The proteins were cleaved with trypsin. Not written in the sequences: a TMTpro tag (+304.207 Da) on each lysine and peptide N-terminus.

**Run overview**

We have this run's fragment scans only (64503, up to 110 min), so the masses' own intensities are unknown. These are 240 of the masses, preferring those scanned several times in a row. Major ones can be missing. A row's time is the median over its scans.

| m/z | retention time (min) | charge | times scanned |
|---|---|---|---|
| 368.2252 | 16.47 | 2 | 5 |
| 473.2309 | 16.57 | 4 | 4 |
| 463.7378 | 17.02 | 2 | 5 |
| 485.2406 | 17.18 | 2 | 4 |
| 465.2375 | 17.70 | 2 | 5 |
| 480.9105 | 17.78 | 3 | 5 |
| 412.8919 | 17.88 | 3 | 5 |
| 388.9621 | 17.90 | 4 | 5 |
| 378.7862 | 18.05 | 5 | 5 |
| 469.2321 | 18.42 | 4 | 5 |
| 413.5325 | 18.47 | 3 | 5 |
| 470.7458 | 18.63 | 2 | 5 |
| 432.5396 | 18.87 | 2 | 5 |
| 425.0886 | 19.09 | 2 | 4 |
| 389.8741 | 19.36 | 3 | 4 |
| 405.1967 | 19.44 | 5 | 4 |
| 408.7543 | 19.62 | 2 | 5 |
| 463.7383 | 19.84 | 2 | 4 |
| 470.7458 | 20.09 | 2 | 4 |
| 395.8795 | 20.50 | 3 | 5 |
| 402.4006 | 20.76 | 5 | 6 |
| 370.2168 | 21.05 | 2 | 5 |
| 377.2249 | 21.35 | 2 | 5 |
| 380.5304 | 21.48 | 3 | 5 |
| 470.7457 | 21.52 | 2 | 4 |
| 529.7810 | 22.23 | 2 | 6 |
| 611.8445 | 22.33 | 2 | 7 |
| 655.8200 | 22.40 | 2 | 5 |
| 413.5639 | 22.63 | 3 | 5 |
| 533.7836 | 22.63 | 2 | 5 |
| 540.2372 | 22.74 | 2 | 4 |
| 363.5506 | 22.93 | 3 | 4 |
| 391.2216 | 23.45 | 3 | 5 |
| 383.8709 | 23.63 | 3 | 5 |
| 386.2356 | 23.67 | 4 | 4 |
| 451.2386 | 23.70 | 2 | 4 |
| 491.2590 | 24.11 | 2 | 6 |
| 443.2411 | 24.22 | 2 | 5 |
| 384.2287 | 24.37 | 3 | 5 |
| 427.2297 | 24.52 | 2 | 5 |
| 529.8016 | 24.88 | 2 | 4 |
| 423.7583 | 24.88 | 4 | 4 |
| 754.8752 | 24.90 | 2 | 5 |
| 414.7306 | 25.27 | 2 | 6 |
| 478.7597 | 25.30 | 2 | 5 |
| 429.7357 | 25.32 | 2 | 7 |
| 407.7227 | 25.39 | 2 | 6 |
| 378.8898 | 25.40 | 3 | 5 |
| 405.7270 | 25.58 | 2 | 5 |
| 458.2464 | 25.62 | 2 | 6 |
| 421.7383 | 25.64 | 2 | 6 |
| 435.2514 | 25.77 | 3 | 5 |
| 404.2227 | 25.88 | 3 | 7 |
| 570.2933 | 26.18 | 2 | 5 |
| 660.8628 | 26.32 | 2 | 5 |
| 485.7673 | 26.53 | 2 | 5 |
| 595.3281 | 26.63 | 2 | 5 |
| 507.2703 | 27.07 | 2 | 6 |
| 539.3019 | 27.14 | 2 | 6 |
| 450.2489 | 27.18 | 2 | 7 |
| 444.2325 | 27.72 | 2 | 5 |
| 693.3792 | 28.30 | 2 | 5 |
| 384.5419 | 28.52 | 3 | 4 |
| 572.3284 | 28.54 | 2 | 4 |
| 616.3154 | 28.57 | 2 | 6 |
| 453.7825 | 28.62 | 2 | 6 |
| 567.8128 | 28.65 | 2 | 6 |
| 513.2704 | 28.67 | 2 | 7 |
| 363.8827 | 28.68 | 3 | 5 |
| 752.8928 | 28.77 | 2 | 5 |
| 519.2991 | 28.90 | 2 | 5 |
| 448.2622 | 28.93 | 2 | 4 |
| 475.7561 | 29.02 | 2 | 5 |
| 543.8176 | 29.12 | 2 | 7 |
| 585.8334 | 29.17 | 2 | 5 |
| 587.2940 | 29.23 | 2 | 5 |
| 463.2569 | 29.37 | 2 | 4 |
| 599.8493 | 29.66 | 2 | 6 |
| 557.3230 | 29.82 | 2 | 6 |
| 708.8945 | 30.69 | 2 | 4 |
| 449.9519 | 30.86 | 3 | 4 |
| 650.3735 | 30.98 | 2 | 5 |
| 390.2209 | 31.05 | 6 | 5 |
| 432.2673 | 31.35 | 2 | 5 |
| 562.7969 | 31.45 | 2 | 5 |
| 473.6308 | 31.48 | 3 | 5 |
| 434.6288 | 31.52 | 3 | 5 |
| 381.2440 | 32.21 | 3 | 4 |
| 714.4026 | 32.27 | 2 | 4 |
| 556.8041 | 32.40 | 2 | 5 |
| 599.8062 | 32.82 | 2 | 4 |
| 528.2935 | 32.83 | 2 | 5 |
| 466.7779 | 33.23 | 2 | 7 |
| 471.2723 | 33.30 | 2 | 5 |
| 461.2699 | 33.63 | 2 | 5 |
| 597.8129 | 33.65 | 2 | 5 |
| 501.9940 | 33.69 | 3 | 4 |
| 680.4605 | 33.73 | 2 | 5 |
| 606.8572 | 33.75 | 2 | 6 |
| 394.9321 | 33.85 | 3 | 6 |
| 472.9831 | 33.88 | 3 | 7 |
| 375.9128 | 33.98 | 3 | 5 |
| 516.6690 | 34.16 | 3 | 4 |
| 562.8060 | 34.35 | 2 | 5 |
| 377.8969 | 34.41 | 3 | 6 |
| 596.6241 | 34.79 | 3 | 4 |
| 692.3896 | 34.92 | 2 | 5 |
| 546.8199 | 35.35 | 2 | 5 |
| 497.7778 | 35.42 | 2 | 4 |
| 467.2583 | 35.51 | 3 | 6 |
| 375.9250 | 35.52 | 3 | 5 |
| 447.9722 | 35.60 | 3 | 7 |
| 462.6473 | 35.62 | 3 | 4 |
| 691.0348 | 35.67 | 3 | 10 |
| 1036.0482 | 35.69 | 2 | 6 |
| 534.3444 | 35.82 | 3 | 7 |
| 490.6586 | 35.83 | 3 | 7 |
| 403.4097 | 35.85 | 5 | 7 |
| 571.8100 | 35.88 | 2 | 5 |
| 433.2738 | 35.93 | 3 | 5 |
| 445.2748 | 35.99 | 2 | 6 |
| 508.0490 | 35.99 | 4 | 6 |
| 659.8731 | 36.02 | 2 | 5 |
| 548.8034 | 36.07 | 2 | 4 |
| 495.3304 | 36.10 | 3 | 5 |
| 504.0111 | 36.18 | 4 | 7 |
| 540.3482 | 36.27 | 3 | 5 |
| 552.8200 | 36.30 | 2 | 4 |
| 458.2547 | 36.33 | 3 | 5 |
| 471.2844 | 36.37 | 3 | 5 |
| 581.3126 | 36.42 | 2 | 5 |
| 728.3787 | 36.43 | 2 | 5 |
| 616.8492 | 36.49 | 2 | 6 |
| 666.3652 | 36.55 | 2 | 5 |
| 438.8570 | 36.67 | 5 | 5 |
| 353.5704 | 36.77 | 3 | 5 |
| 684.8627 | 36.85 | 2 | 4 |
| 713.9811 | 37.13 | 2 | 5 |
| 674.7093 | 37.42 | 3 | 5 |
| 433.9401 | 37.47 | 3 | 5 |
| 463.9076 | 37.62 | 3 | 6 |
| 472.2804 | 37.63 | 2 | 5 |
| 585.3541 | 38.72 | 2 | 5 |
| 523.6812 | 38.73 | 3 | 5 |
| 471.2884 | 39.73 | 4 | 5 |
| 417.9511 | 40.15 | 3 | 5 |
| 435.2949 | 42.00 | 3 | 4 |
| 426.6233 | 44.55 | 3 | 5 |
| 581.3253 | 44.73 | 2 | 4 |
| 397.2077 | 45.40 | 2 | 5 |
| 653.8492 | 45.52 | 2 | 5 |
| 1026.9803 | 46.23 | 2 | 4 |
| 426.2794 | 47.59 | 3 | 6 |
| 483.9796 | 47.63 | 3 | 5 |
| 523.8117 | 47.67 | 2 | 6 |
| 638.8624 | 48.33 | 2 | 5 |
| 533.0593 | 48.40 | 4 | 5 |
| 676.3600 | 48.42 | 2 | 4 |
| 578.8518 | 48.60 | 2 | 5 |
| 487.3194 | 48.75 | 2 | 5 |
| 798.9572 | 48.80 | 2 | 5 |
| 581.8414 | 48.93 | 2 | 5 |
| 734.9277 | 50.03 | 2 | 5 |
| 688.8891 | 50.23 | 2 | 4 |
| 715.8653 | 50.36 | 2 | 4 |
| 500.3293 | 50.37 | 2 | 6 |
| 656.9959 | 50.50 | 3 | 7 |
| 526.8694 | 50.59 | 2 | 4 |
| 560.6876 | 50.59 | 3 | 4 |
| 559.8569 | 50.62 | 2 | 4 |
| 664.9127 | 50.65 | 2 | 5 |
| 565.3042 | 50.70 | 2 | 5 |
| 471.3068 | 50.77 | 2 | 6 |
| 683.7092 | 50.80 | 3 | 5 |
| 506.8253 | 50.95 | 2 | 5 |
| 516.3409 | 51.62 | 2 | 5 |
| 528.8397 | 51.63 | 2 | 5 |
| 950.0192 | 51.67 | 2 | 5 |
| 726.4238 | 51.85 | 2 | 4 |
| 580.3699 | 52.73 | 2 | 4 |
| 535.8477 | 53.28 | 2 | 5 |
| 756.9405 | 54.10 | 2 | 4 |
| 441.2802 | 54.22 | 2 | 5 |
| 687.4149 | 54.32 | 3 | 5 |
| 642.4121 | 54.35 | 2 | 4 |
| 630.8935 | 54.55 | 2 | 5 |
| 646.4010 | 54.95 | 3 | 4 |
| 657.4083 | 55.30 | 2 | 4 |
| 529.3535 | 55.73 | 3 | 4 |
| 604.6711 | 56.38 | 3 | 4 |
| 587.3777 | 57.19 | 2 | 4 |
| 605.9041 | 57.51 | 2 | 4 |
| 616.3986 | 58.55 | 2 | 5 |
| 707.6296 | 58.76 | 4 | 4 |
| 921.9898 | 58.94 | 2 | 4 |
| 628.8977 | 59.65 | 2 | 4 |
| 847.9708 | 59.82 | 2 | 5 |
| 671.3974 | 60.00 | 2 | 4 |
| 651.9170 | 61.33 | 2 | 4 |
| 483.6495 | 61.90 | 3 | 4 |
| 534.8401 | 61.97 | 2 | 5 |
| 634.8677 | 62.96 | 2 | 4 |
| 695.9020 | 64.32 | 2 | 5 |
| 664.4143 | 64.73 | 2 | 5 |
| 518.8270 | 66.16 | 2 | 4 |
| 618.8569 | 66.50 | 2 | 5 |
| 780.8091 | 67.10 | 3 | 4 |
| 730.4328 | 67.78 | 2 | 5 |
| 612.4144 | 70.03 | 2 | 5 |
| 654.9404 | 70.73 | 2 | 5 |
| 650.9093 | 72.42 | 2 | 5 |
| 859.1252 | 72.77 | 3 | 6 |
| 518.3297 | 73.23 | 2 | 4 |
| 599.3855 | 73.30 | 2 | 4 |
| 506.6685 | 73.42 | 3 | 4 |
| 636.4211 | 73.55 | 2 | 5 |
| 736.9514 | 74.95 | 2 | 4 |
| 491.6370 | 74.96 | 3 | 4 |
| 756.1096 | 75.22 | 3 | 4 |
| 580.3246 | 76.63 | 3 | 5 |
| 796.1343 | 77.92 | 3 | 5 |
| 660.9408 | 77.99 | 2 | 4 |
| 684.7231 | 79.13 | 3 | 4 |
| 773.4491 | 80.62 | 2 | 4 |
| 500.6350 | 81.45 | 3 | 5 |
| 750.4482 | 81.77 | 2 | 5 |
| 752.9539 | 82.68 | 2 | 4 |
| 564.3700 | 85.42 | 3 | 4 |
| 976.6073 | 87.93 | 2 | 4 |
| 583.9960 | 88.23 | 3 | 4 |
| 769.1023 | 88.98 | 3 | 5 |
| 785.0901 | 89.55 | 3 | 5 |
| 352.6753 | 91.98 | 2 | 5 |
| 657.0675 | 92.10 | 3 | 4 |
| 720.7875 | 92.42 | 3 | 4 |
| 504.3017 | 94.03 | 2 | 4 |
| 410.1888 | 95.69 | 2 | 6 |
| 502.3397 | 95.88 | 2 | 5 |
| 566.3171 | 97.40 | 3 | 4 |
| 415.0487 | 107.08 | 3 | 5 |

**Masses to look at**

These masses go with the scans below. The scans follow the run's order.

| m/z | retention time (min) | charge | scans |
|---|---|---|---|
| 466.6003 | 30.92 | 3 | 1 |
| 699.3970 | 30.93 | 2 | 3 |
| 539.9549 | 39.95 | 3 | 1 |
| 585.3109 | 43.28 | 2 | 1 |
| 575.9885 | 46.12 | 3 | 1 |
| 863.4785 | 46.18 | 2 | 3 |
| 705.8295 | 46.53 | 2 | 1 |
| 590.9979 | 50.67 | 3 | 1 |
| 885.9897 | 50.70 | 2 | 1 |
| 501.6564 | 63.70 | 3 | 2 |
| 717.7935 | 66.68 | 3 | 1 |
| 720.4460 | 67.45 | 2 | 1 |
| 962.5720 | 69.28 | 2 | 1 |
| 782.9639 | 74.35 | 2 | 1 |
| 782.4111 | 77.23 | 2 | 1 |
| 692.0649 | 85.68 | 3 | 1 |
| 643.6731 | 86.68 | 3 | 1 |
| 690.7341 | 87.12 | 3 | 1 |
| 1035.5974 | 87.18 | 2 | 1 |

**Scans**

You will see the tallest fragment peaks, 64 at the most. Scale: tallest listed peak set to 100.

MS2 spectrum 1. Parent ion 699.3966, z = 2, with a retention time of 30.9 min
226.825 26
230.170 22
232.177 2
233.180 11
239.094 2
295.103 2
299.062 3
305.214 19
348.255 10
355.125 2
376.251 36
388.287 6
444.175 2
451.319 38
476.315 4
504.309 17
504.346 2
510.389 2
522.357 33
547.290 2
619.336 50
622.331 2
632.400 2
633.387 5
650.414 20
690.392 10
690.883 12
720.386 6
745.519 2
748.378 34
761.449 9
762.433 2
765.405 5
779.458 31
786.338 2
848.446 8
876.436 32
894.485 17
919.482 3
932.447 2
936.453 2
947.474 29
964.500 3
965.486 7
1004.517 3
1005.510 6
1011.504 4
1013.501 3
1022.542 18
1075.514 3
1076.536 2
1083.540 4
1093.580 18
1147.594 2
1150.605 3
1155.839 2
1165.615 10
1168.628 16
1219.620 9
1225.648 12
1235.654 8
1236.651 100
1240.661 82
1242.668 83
Ranking: {"AQDEQAK": "99%"}
Identified fragments: 451.319 is y1 +K | 522.357 is y2 +A | 650.414 is y3 +Q | 779.458 is y4 +E | 894.485 is y5 +D | 1022.542 is y6 +Q | 376.251 is b1 +A | 504.309 is b2 +Q | 619.336 is b3 +D | 748.378 is b4 +E | 876.436 is b5 +Q | 947.474 is b6 +A | 504.346 is y2-H2O | 632.400 is y3-H2O | 633.387 is y3-NH3 | 761.449 is y4-H2O | 762.433 is y4-NH3 | 1005.510 is y6-NH3 | 348.255 is a1 | 476.315 is a2 | 720.386 is a4 | 848.446 is a5 | 919.482 is a6 | 690.392 is precursor-H2O++ | 690.883 is precursor-NH3++ | 444.175 is int DEQA | 305.214 is whole tag

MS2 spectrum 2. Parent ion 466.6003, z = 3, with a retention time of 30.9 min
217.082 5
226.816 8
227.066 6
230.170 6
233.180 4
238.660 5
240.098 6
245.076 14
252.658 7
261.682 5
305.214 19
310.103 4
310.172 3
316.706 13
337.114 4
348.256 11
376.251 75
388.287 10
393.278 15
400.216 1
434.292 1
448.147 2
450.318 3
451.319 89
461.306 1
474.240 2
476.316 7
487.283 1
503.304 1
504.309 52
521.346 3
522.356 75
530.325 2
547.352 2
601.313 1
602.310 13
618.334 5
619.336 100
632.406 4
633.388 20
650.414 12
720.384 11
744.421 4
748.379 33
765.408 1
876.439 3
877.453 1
Same neutral mass as scan 1, in a different charge state and at about the same time. Recurring here: scan 1's b1, b2, b3, b4, b5, y1, y2 and y3.
Ranking: {"AQDEQAK": "99%"}
Identified fragments: 451.319 is y1 +K | 522.356 is y2 +A | 261.682 is y2++ | 650.414 is y3 +Q | 376.251 is b1 +A | 504.309 is b2 +Q | 619.336 is b3 +D | 748.379 is b4 +E | 876.439 is b5 +Q | 434.292 is y1-NH3 | 632.406 is y3-H2O | 633.388 is y3-NH3 | 877.453 is y5-NH3 | 487.283 is b2-NH3 | 602.310 is b3-NH3 | 348.256 is a1 | 476.316 is a2 | 720.384 is a4 | 217.082 is int DE-CO | 227.066 is int DE-H2O | 245.076 is int DE | 305.214 is whole tag

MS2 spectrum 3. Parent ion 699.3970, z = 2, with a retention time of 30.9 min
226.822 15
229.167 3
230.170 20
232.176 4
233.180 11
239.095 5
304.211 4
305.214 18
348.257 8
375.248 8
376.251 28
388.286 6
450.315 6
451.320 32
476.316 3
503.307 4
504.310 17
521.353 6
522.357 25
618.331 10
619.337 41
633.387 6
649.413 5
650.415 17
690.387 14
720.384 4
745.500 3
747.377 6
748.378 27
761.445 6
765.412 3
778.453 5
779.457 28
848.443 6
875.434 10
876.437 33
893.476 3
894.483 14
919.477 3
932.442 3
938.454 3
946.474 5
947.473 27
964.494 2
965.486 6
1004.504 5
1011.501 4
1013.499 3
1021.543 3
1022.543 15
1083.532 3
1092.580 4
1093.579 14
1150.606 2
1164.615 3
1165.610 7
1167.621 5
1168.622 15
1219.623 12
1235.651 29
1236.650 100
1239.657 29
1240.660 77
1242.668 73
Same neutral mass as scan 2, at another charge and at about the same time. The peaks in common include that scan's b1, b2, b3, b4, b5, y1, y2 and y3.
Ranking: {"AQDEQAK": "99%"}
Identified fragments: 451.320 is y1 +K | 522.357 is y2 +A | 650.415 is y3 +Q | 779.457 is y4 +E | 894.483 is y5 +D | 1022.543 is y6 +Q | 376.251 is b1 +A | 504.310 is b2 +Q | 619.337 is b3 +D | 748.378 is b4 +E | 876.437 is b5 +Q | 947.473 is b6 +A | 633.387 is y3-NH3 | 761.445 is y4-H2O | 348.257 is a1 | 476.316 is a2 | 720.384 is a4 | 848.443 is a5 | 919.477 is a6 | 690.387 is precursor-H2O++ | 305.214 is whole tag

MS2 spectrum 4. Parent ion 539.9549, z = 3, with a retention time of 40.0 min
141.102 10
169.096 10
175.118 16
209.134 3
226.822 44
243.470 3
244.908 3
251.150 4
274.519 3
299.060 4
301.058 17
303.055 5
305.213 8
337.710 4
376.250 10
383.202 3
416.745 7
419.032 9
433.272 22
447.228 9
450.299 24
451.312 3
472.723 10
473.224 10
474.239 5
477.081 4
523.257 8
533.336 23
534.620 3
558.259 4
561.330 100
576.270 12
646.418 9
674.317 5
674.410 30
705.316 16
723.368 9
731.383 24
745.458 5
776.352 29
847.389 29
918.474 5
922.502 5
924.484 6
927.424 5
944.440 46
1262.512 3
Ranking: {"AGQLPAAEENGTR": "99%"}
Identified fragments: 175.118 is y1 +R | 447.228 is y4 +NGT | 576.270 is y5 +E | 705.316 is y6 +E | 776.352 is y7 +A | 847.389 is y8 +A | 944.440 is y9 +P | 472.723 is y9++ | 376.250 is b1 +A | 433.272 is b2 +G | 561.330 is b3 +Q | 674.410 is b4 +L | 558.259 is y5-H2O | 533.336 is a3 | 646.418 is a4 | 141.102 is int PA-CO | 169.096 is int PA | 305.213 is whole tag | 473.224 is y9++ M+1

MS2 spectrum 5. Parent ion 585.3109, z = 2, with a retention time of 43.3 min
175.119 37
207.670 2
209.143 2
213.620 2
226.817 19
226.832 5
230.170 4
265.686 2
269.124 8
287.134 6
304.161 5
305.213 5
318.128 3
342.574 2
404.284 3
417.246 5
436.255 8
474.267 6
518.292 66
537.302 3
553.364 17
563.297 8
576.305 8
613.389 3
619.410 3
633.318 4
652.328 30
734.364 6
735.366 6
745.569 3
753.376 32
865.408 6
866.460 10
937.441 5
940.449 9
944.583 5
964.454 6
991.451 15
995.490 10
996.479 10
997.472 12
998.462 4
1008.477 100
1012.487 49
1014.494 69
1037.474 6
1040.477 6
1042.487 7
Ranking: {"MTDTIER": "99%"}
Identified fragments: 175.119 is y1 +R | 304.161 is y2 +E | 417.246 is y3 +I | 518.292 is y4 +T | 633.318 is y5 +D | 734.364 is y6 +T | 436.255 is b1 +M | 537.302 is b2 +T | 652.328 is b3 +D | 753.376 is b4 +T | 866.460 is b5 +I | 287.134 is y2-NH3 | 735.366 is b4-H2O | 576.305 is precursor-H2O++ | 318.128 is int TDT | 305.213 is whole tag

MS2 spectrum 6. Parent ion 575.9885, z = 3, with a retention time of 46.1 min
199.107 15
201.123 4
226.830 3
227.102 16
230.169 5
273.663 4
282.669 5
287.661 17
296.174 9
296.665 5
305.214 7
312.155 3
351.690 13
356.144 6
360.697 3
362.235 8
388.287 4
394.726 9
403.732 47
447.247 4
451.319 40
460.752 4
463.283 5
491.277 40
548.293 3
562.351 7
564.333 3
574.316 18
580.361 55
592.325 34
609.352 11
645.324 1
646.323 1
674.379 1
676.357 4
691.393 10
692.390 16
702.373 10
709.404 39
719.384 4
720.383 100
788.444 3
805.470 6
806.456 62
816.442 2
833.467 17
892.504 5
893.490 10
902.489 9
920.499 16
Ranking: {"GETQLSPEEK": "99%"}
Identified fragments: 451.319 is y1 +K | 580.361 is y2 +E | 709.404 is y3 +E | 806.456 is y4 +P | 403.732 is y4++ | 893.490 is y5 +S | 447.247 is y5++ | 362.235 is b1 +G | 491.277 is b2 +E | 592.325 is b3 +T | 720.383 is b4 +Q | 833.467 is b5 +L | 920.499 is b6 +S | 562.351 is y2-H2O | 691.393 is y3-H2O | 788.444 is y4-H2O | 394.726 is y4-H2O++ | 574.316 is b3-H2O | 702.373 is b4-H2O | 816.442 is b5-NH3 | 902.489 is b6-H2O | 463.283 is a2 | 564.333 is a3 | 692.390 is a4 | 805.470 is a5 | 892.504 is a6 | 199.107 is int PE-CO | 201.123 is int LS | 227.102 is int PE | 356.144 is int PEE | 305.214 is whole tag

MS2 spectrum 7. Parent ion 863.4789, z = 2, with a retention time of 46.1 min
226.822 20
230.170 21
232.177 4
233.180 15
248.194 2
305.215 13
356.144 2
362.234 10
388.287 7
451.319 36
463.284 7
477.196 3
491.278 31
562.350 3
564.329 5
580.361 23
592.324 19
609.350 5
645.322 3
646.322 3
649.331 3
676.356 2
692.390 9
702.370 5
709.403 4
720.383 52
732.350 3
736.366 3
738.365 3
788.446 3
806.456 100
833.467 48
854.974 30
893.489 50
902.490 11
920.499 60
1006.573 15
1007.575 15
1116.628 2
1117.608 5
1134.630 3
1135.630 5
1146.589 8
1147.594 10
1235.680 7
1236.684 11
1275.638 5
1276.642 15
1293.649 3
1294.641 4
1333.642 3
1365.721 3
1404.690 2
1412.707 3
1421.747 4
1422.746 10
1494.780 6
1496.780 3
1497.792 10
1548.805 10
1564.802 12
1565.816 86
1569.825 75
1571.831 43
Same neutral mass as scan 6, at another charge and at about the same time. Shared peaks include that scan's b4, b5, b6, y1, y2, y3, y4 and y5.
Ranking: {"GETQLSPEEK": "99%"}
Identified fragments: 451.319 is y1 +K | 580.361 is y2 +E | 709.403 is y3 +E | 806.456 is y4 +P | 893.489 is y5 +S | 1006.573 is y6 +L | 1134.630 is y7 +Q | 1235.680 is y8 +T | 362.234 is b1 +G | 491.278 is b2 +E | 592.324 is b3 +T | 720.383 is b4 +Q | 833.467 is b5 +L | 920.499 is b6 +S | 1146.589 is b8 +PE | 1275.638 is b9 +E | 562.350 is y2-H2O | 788.446 is y4-H2O | 1116.628 is y7-H2O | 1117.608 is y7-NH3 | 702.370 is b4-H2O | 902.490 is b6-H2O | 463.284 is a2 | 564.329 is a3 | 692.390 is a4 | 356.144 is int PEE | 305.215 is whole tag | 1007.575 is y6 M+1 | 1147.594 is b8 M+1

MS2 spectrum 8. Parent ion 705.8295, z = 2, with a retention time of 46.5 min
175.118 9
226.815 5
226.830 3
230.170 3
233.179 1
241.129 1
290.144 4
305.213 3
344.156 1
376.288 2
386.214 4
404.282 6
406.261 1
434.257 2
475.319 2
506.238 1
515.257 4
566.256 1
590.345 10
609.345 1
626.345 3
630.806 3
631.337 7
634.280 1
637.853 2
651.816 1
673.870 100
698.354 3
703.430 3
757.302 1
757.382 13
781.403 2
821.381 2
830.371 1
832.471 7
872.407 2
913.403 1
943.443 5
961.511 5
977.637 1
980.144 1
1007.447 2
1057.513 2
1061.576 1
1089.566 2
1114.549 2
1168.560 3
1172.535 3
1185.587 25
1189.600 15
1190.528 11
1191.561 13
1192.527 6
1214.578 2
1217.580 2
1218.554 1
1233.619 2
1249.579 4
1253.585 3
Ranking: {"EM(ox)YTFEDR": "90%"}
Identified fragments: 175.118 is y1 +R | 290.144 is y2 +D | 566.256 is y4 +FE | 830.371 is y6 +YT | 434.257 is b1 +E | 913.403 is y7-CH4SO | 781.403 is b4-CH4SO | 1057.513 is b6-CH4SO | 1172.535 is b7-CH4SO | 406.261 is a1 | 305.213 is whole tag
Further peaks fit a co-eluting peptide: VADLEEQM(ox)R, charge 2, m/z 705.86; its peaks: 475.319 is b2 | 590.345 is b3 | 703.430 is b4 | 821.381 is y6 | 832.471 is b5 | 961.511 is b6 | 1007.447 is y8 | 1089.566 is b7

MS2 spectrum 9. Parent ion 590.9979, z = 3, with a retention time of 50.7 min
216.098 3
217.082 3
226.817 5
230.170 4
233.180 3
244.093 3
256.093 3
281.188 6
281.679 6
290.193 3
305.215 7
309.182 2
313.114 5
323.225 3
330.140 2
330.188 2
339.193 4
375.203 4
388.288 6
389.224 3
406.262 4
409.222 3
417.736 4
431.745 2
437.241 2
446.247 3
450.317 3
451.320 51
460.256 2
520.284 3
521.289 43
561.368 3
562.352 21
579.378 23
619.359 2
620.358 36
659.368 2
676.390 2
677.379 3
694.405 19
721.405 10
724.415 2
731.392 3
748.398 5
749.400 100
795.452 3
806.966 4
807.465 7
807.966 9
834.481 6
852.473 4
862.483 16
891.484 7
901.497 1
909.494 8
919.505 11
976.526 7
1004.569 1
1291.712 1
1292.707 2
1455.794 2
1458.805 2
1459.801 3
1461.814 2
Ranking: {"TDVELGGTDQK": "99%"}
Identified fragments: 451.320 is y1 +K | 579.378 is y2 +Q | 290.193 is y2++ | 694.405 is y3 +D | 795.452 is y4 +T | 852.473 is y5 +G | 909.494 is y6 +G | 406.262 is b1 +T | 521.289 is b2 +D | 620.358 is b3 +V | 749.400 is b4 +E | 862.483 is b5 +L | 919.505 is b6 +G | 976.526 is b7 +G | 561.368 is y2-H2O | 562.352 is y2-NH3 | 281.679 is y2-NH3++ | 676.390 is y3-H2O | 677.379 is y3-NH3 | 339.193 is y3-NH3++ | 389.224 is y4-H2O++ | 417.736 is y5-H2O++ | 891.484 is y6-H2O | 446.247 is y6-H2O++ | 1004.569 is y7-H2O | 731.392 is b4-H2O | 901.497 is b6-H2O | 721.405 is a4 | 216.098 is int GGT | 217.082 is int TD | 244.093 is int DQ | 305.215 is whole tag

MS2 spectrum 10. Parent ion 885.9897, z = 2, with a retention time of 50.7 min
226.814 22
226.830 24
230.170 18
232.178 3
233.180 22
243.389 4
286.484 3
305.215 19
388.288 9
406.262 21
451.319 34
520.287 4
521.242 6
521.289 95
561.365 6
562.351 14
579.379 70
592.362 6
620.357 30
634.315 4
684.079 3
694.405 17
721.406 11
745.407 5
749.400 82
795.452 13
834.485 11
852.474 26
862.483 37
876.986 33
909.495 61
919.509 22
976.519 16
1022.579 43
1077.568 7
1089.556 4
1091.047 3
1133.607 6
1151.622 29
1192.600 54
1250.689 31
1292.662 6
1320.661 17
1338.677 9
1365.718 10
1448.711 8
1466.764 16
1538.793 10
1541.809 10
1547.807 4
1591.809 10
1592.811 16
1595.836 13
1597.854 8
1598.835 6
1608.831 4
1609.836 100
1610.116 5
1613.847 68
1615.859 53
Same neutral mass as scan 9, at another charge and at about the same time. Recurring here: scan 9's b6, b7, y1, y2, y3, y4, y5 and y6.
Ranking: {"TDVELGGTDQK": "99%"}
Identified fragments: 451.319 is y1 +K | 579.379 is y2 +Q | 694.405 is y3 +D | 795.452 is y4 +T | 852.474 is y5 +G | 909.495 is y6 +G | 1022.579 is y7 +L | 1151.622 is y8 +E | 1250.689 is y9 +V | 1365.718 is y10 +D | 406.262 is b1 +T | 521.289 is b2 +D | 620.357 is b3 +V | 749.400 is b4 +E | 862.483 is b5 +L | 919.509 is b6 +G | 976.519 is b7 +G | 1077.568 is b8 +T | 1192.600 is b9 +D | 1320.661 is b10 +Q | 561.365 is y2-H2O | 562.351 is y2-NH3 | 1133.607 is y8-H2O | 592.362 is a3 | 721.406 is a4 | 834.485 is a5 | 1292.662 is a10 | 876.986 is precursor-H2O++ | 305.215 is whole tag

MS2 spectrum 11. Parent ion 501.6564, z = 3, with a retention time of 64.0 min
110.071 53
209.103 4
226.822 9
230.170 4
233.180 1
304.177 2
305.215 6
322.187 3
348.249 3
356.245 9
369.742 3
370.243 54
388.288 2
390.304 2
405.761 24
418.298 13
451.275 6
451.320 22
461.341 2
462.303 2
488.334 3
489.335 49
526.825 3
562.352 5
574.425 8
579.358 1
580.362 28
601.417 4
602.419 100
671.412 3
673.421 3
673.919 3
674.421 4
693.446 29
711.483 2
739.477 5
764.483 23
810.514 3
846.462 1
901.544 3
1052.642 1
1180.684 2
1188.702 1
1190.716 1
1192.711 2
Ranking: {"LALHALEK": "99%"}
Identified fragments: 451.320 is y1 +K | 580.362 is y2 +E | 693.446 is y3 +L | 764.483 is y4 +A | 901.544 is y5 +H | 451.275 is y5++ | 418.298 is b1 +L | 489.335 is b2 +A | 602.419 is b3 +L | 739.477 is b4 +H | 370.243 is b4++ | 810.514 is b5 +A | 405.761 is b5++ | 462.303 is b6++ +L | 1052.642 is b7 +E | 526.825 is b7++ | 562.352 is y2-H2O | 390.304 is a1 | 461.341 is a2 | 574.425 is a3 | 711.483 is a4 | 209.103 is int HA | 322.187 is int ALH | 110.071 is imm. H | 305.215 is whole tag

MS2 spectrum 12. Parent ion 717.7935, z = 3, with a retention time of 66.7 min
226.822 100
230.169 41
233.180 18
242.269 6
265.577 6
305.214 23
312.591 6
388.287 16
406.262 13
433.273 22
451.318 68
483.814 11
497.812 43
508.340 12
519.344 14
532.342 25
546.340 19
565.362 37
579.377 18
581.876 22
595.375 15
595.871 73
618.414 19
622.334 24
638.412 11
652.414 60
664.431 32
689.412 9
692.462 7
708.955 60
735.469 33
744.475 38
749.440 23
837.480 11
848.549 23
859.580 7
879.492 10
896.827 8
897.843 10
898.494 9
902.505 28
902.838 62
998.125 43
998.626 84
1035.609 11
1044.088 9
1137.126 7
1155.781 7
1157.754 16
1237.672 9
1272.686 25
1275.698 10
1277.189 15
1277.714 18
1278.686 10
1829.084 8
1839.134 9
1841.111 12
Ranking: {"EGKAPVILAVNK": "99%"}
Identified fragments: 451.318 is y1 +K | 565.362 is y2 +N | 664.431 is y3 +V | 735.469 is y4 +A | 848.549 is y5 +L | 1157.754 is y8 +PVI | 579.377 is y8++ | 497.812 is b4++ | 546.340 is b5++ +P | 595.871 is b6++ +V | 652.414 is b7++ +I | 708.955 is b8++ +L | 744.475 is b9++ +A | 406.262 is a1 | 305.214 is whole tag

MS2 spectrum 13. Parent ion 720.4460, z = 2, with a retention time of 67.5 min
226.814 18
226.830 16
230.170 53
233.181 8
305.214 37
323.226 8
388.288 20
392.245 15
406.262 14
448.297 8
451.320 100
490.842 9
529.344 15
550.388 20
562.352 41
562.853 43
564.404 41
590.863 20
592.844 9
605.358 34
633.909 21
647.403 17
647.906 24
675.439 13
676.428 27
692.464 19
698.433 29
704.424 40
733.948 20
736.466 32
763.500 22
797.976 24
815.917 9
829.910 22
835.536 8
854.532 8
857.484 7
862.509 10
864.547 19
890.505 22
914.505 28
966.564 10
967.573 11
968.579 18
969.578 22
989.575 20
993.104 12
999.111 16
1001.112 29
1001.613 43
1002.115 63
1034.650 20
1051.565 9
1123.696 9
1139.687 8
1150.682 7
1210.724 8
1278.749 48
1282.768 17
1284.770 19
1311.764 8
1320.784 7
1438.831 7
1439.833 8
Ranking: {"SVNVWVK": "99%"}
Identified fragments: 451.320 is y1 +K | 550.388 is y2 +V | 736.466 is y3 +W | 835.536 is y4 +V | 392.245 is b1 +S | 605.358 is b3 +VN | 704.424 is b4 +V | 890.505 is b5 +W | 989.575 is b6 +V | 676.428 is a4 | 862.509 is a5 | 305.214 is whole tag
Further peaks fit a co-eluting peptide: TKGIDGLTAQLK, charge 3, m/z 719.79; its peaks: 564.404 is y2 | 692.464 is y3 | 763.500 is y4 | 864.547 is y5 | 1034.650 is y7 | 1123.696 is b5

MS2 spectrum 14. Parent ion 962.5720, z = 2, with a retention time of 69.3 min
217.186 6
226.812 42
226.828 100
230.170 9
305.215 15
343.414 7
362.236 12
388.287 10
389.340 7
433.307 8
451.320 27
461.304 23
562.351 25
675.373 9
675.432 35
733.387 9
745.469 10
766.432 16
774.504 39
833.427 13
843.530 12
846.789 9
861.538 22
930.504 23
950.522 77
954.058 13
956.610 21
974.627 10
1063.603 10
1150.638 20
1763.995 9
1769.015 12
Ranking: {"GVTLVSLPSSNNK": "99%"}
Identified fragments: 451.320 is y1 +K | 766.432 is y4 +SNN | 950.522 is y6 +PS | 1063.603 is y7 +L | 1150.638 is y8 +S | 362.236 is b1 +G | 461.304 is b2 +V | 562.351 is b3 +T | 675.432 is b4 +L | 774.504 is b5 +V | 861.538 is b6 +S | 974.627 is b7 +L | 843.530 is b6-H2O | 956.610 is b7-H2O | 433.307 is a2 | 954.058 is precursor-NH3++ | 305.215 is whole tag

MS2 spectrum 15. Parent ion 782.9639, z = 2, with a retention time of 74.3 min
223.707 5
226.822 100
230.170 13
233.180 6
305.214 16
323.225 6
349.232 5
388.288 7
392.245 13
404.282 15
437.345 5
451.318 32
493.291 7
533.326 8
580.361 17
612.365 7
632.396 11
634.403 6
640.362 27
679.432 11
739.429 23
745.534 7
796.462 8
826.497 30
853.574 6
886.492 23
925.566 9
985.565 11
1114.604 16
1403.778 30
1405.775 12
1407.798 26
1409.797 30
Ranking: {"STFVFVEK": "99%"}
Identified fragments: 451.318 is y1 +K | 580.361 is y2 +E | 679.432 is y3 +V | 826.497 is y4 +F | 925.566 is y5 +V | 392.245 is b1 +S | 493.291 is b2 +T | 640.362 is b3 +F | 739.429 is b4 +V | 886.492 is b5 +F | 985.565 is b6 +V | 1114.604 is b7 +E | 612.365 is a3 | 305.214 is whole tag

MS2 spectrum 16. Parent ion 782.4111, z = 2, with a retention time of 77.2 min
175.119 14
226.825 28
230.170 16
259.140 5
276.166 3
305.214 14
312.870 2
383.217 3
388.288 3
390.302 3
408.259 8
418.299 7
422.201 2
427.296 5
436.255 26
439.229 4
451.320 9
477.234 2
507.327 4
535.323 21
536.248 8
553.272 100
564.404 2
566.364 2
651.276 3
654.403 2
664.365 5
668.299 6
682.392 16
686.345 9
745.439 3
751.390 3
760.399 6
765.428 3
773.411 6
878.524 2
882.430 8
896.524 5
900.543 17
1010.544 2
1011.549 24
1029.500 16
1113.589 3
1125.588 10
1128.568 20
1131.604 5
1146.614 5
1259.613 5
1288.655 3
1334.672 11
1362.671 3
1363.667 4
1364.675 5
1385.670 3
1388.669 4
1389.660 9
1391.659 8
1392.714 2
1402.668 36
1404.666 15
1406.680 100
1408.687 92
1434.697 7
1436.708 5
Ranking: {"MVFTLDNYTR": "99%"}
Identified fragments: 175.119 is y1 +R | 276.166 is y2 +T | 439.229 is y3 +Y | 553.272 is y4 +N | 668.299 is y5 +D | 882.430 is y7 +TL | 1029.500 is y8 +F | 1128.568 is y9 +V | 436.255 is b1 +M | 535.323 is b2 +V | 682.392 is b3 +F | 896.524 is b5 +TL | 1011.549 is b6 +D | 1125.588 is b7 +N | 1288.655 is b8 +Y | 259.140 is y2-NH3 | 422.201 is y3-NH3 | 536.248 is y4-NH3 | 651.276 is y5-NH3 | 765.428 is b4-H2O | 408.259 is a1 | 507.327 is a2 | 773.411 is precursor-H2O++ | 477.234 is int FTLD | 305.214 is whole tag

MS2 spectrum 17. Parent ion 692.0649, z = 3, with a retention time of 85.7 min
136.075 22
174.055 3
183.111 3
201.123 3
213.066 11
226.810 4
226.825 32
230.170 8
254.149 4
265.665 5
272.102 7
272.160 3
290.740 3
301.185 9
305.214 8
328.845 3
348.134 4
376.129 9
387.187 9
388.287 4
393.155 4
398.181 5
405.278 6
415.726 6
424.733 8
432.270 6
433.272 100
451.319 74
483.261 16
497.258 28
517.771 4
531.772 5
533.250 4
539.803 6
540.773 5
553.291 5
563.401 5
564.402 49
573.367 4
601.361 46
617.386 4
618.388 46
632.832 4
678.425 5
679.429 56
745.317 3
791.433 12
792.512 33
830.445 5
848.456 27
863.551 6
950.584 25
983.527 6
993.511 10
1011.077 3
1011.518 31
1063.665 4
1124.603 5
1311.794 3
Ranking: {"QPAW(kyn)GYISALDLK": "90%"}
Identified fragments: 451.319 is y1 +K | 564.402 is y2 +L | 679.429 is y3 +D | 792.512 is y4 +L | 863.551 is y5 +A | 950.584 is y6 +S | 1063.665 is y7 +I | 433.272 is b1 +Q | 601.361 is b3 +PA | 791.433 is b4 +W(kyn) | 848.456 is b5 +G | 1011.518 is b6 +Y | 1124.603 is b7 +I | 830.445 is b5-H2O | 993.511 is b6-H2O | 405.278 is a1 | 573.367 is a3 | 983.527 is a6 | 183.111 is int IS-H2O | 201.123 is int IS | 254.149 is int ISA-H2O | 272.160 is int ISA | 387.187 is int SALD | 136.075 is imm. Y | 305.214 is whole tag

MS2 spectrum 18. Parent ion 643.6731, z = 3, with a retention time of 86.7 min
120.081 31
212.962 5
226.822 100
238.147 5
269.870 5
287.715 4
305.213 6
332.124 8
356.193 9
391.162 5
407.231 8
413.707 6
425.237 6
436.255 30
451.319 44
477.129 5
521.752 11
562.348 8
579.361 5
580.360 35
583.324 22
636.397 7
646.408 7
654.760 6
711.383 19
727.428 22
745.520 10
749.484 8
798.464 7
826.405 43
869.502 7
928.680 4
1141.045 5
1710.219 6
Ranking: {"MFQDFSAAFEK": "99%"}
Identified fragments: 451.319 is y1 +K | 580.360 is y2 +E | 727.428 is y3 +F | 798.464 is y4 +A | 869.502 is y5 +A | 436.255 is b1 +M | 583.324 is b2 +F | 711.383 is b3 +Q | 826.405 is b4 +D | 562.348 is y2-H2O | 391.162 is int FQD | 120.081 is imm. F | 305.213 is whole tag

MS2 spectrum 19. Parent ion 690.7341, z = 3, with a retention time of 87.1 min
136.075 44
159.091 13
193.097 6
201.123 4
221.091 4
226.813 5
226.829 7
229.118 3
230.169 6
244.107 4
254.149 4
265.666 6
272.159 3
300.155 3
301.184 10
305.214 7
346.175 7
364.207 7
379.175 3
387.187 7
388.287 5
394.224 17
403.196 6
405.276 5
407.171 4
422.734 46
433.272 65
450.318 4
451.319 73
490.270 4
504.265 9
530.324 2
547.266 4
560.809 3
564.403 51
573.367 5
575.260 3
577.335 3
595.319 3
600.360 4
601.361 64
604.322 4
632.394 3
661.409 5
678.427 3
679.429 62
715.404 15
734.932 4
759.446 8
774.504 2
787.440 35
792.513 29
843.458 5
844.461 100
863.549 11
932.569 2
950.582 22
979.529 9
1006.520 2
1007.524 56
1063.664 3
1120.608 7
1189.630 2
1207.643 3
Against scan 17, this peptide measures about 3.99 Da lighter. Recurring here: that scan's b3, y1, y2, y3, y4, y5, y6 and y7. Moved by the same mass: scan 17's b4 to 787.440, b5 to 844.461, b6 to 1007.524, b7 to 1120.608.
Ranking: {"QPAWGYISALDLK": "99%"}
Identified fragments: 451.319 is y1 +K | 564.403 is y2 +L | 679.429 is y3 +D | 792.513 is y4 +L | 863.549 is y5 +A | 950.582 is y6 +S | 1063.664 is y7 +I | 433.272 is b1 +Q | 530.324 is b2 +P | 601.361 is b3 +A | 787.440 is b4 +W | 844.461 is b5 +G | 1007.524 is b6 +Y | 1120.608 is b7 +I | 1207.643 is b8 +S | 774.504 is y4-H2O | 932.569 is y6-H2O | 1189.630 is b8-H2O | 405.276 is a1 | 573.367 is a3 | 759.446 is a4 | 979.529 is a6 | 193.097 is int GY-CO | 201.123 is int IS | 221.091 is int GY | 229.118 is int LD | 244.107 is int WG | 254.149 is int ISA-H2O | 272.159 is int ISA | 300.155 is int ALD | 387.187 is int SALD | 407.171 is int WGY | 575.260 is int PAWGY | 136.075 is imm. Y | 159.091 is imm. W | 305.214 is whole tag

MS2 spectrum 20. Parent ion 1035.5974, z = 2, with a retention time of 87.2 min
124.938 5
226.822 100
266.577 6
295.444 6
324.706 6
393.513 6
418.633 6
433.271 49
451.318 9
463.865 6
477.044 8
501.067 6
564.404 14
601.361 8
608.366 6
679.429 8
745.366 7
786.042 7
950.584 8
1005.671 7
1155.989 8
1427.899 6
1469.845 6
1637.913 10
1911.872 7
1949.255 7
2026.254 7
The same neutral mass as scan 19, in a different charge state and at about the same time. Recurring here: scan 19's b1, b3, y1, y2, y3 and y6.
Ranking: {"QPAWGYISALDLK": "99%"}
Identified fragments: 451.318 is y1 +K | 564.404 is y2 +L | 679.429 is y3 +D | 950.584 is y6 +SAL | 1469.845 is y10 | 1637.913 is y12 +PA | 433.271 is b1 +Q | 601.361 is b3 +PA

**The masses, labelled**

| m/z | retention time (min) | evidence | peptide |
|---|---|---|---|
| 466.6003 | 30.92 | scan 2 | AQDEQAK |
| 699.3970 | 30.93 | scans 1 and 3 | AQDEQAK |
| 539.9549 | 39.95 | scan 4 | AGQLPAAEENGTR |
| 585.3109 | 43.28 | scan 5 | MTDTIER |
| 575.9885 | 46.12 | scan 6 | GETQLSPEEK |
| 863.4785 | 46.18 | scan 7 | GETQLSPEEK |
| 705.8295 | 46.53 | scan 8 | EM(ox)YTFEDR |
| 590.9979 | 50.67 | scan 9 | TDVELGGTDQK |
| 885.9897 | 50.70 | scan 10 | TDVELGGTDQK |
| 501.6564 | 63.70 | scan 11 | LALHALEK |
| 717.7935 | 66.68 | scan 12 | EGKAPVILAVNK |
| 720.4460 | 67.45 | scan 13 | SVNVWVK |
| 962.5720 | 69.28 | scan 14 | GVTLVSLPSSNNK |
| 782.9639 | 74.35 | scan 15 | STFVFVEK |
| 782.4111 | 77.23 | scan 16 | MVFTLDNYTR |
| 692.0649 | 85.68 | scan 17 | QPAW(kyn)GYISALDLK |
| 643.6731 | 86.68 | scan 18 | MFQDFSAAFEK |
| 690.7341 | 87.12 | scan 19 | QPAWGYISALDLK |
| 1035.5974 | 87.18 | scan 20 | QPAWGYISALDLK |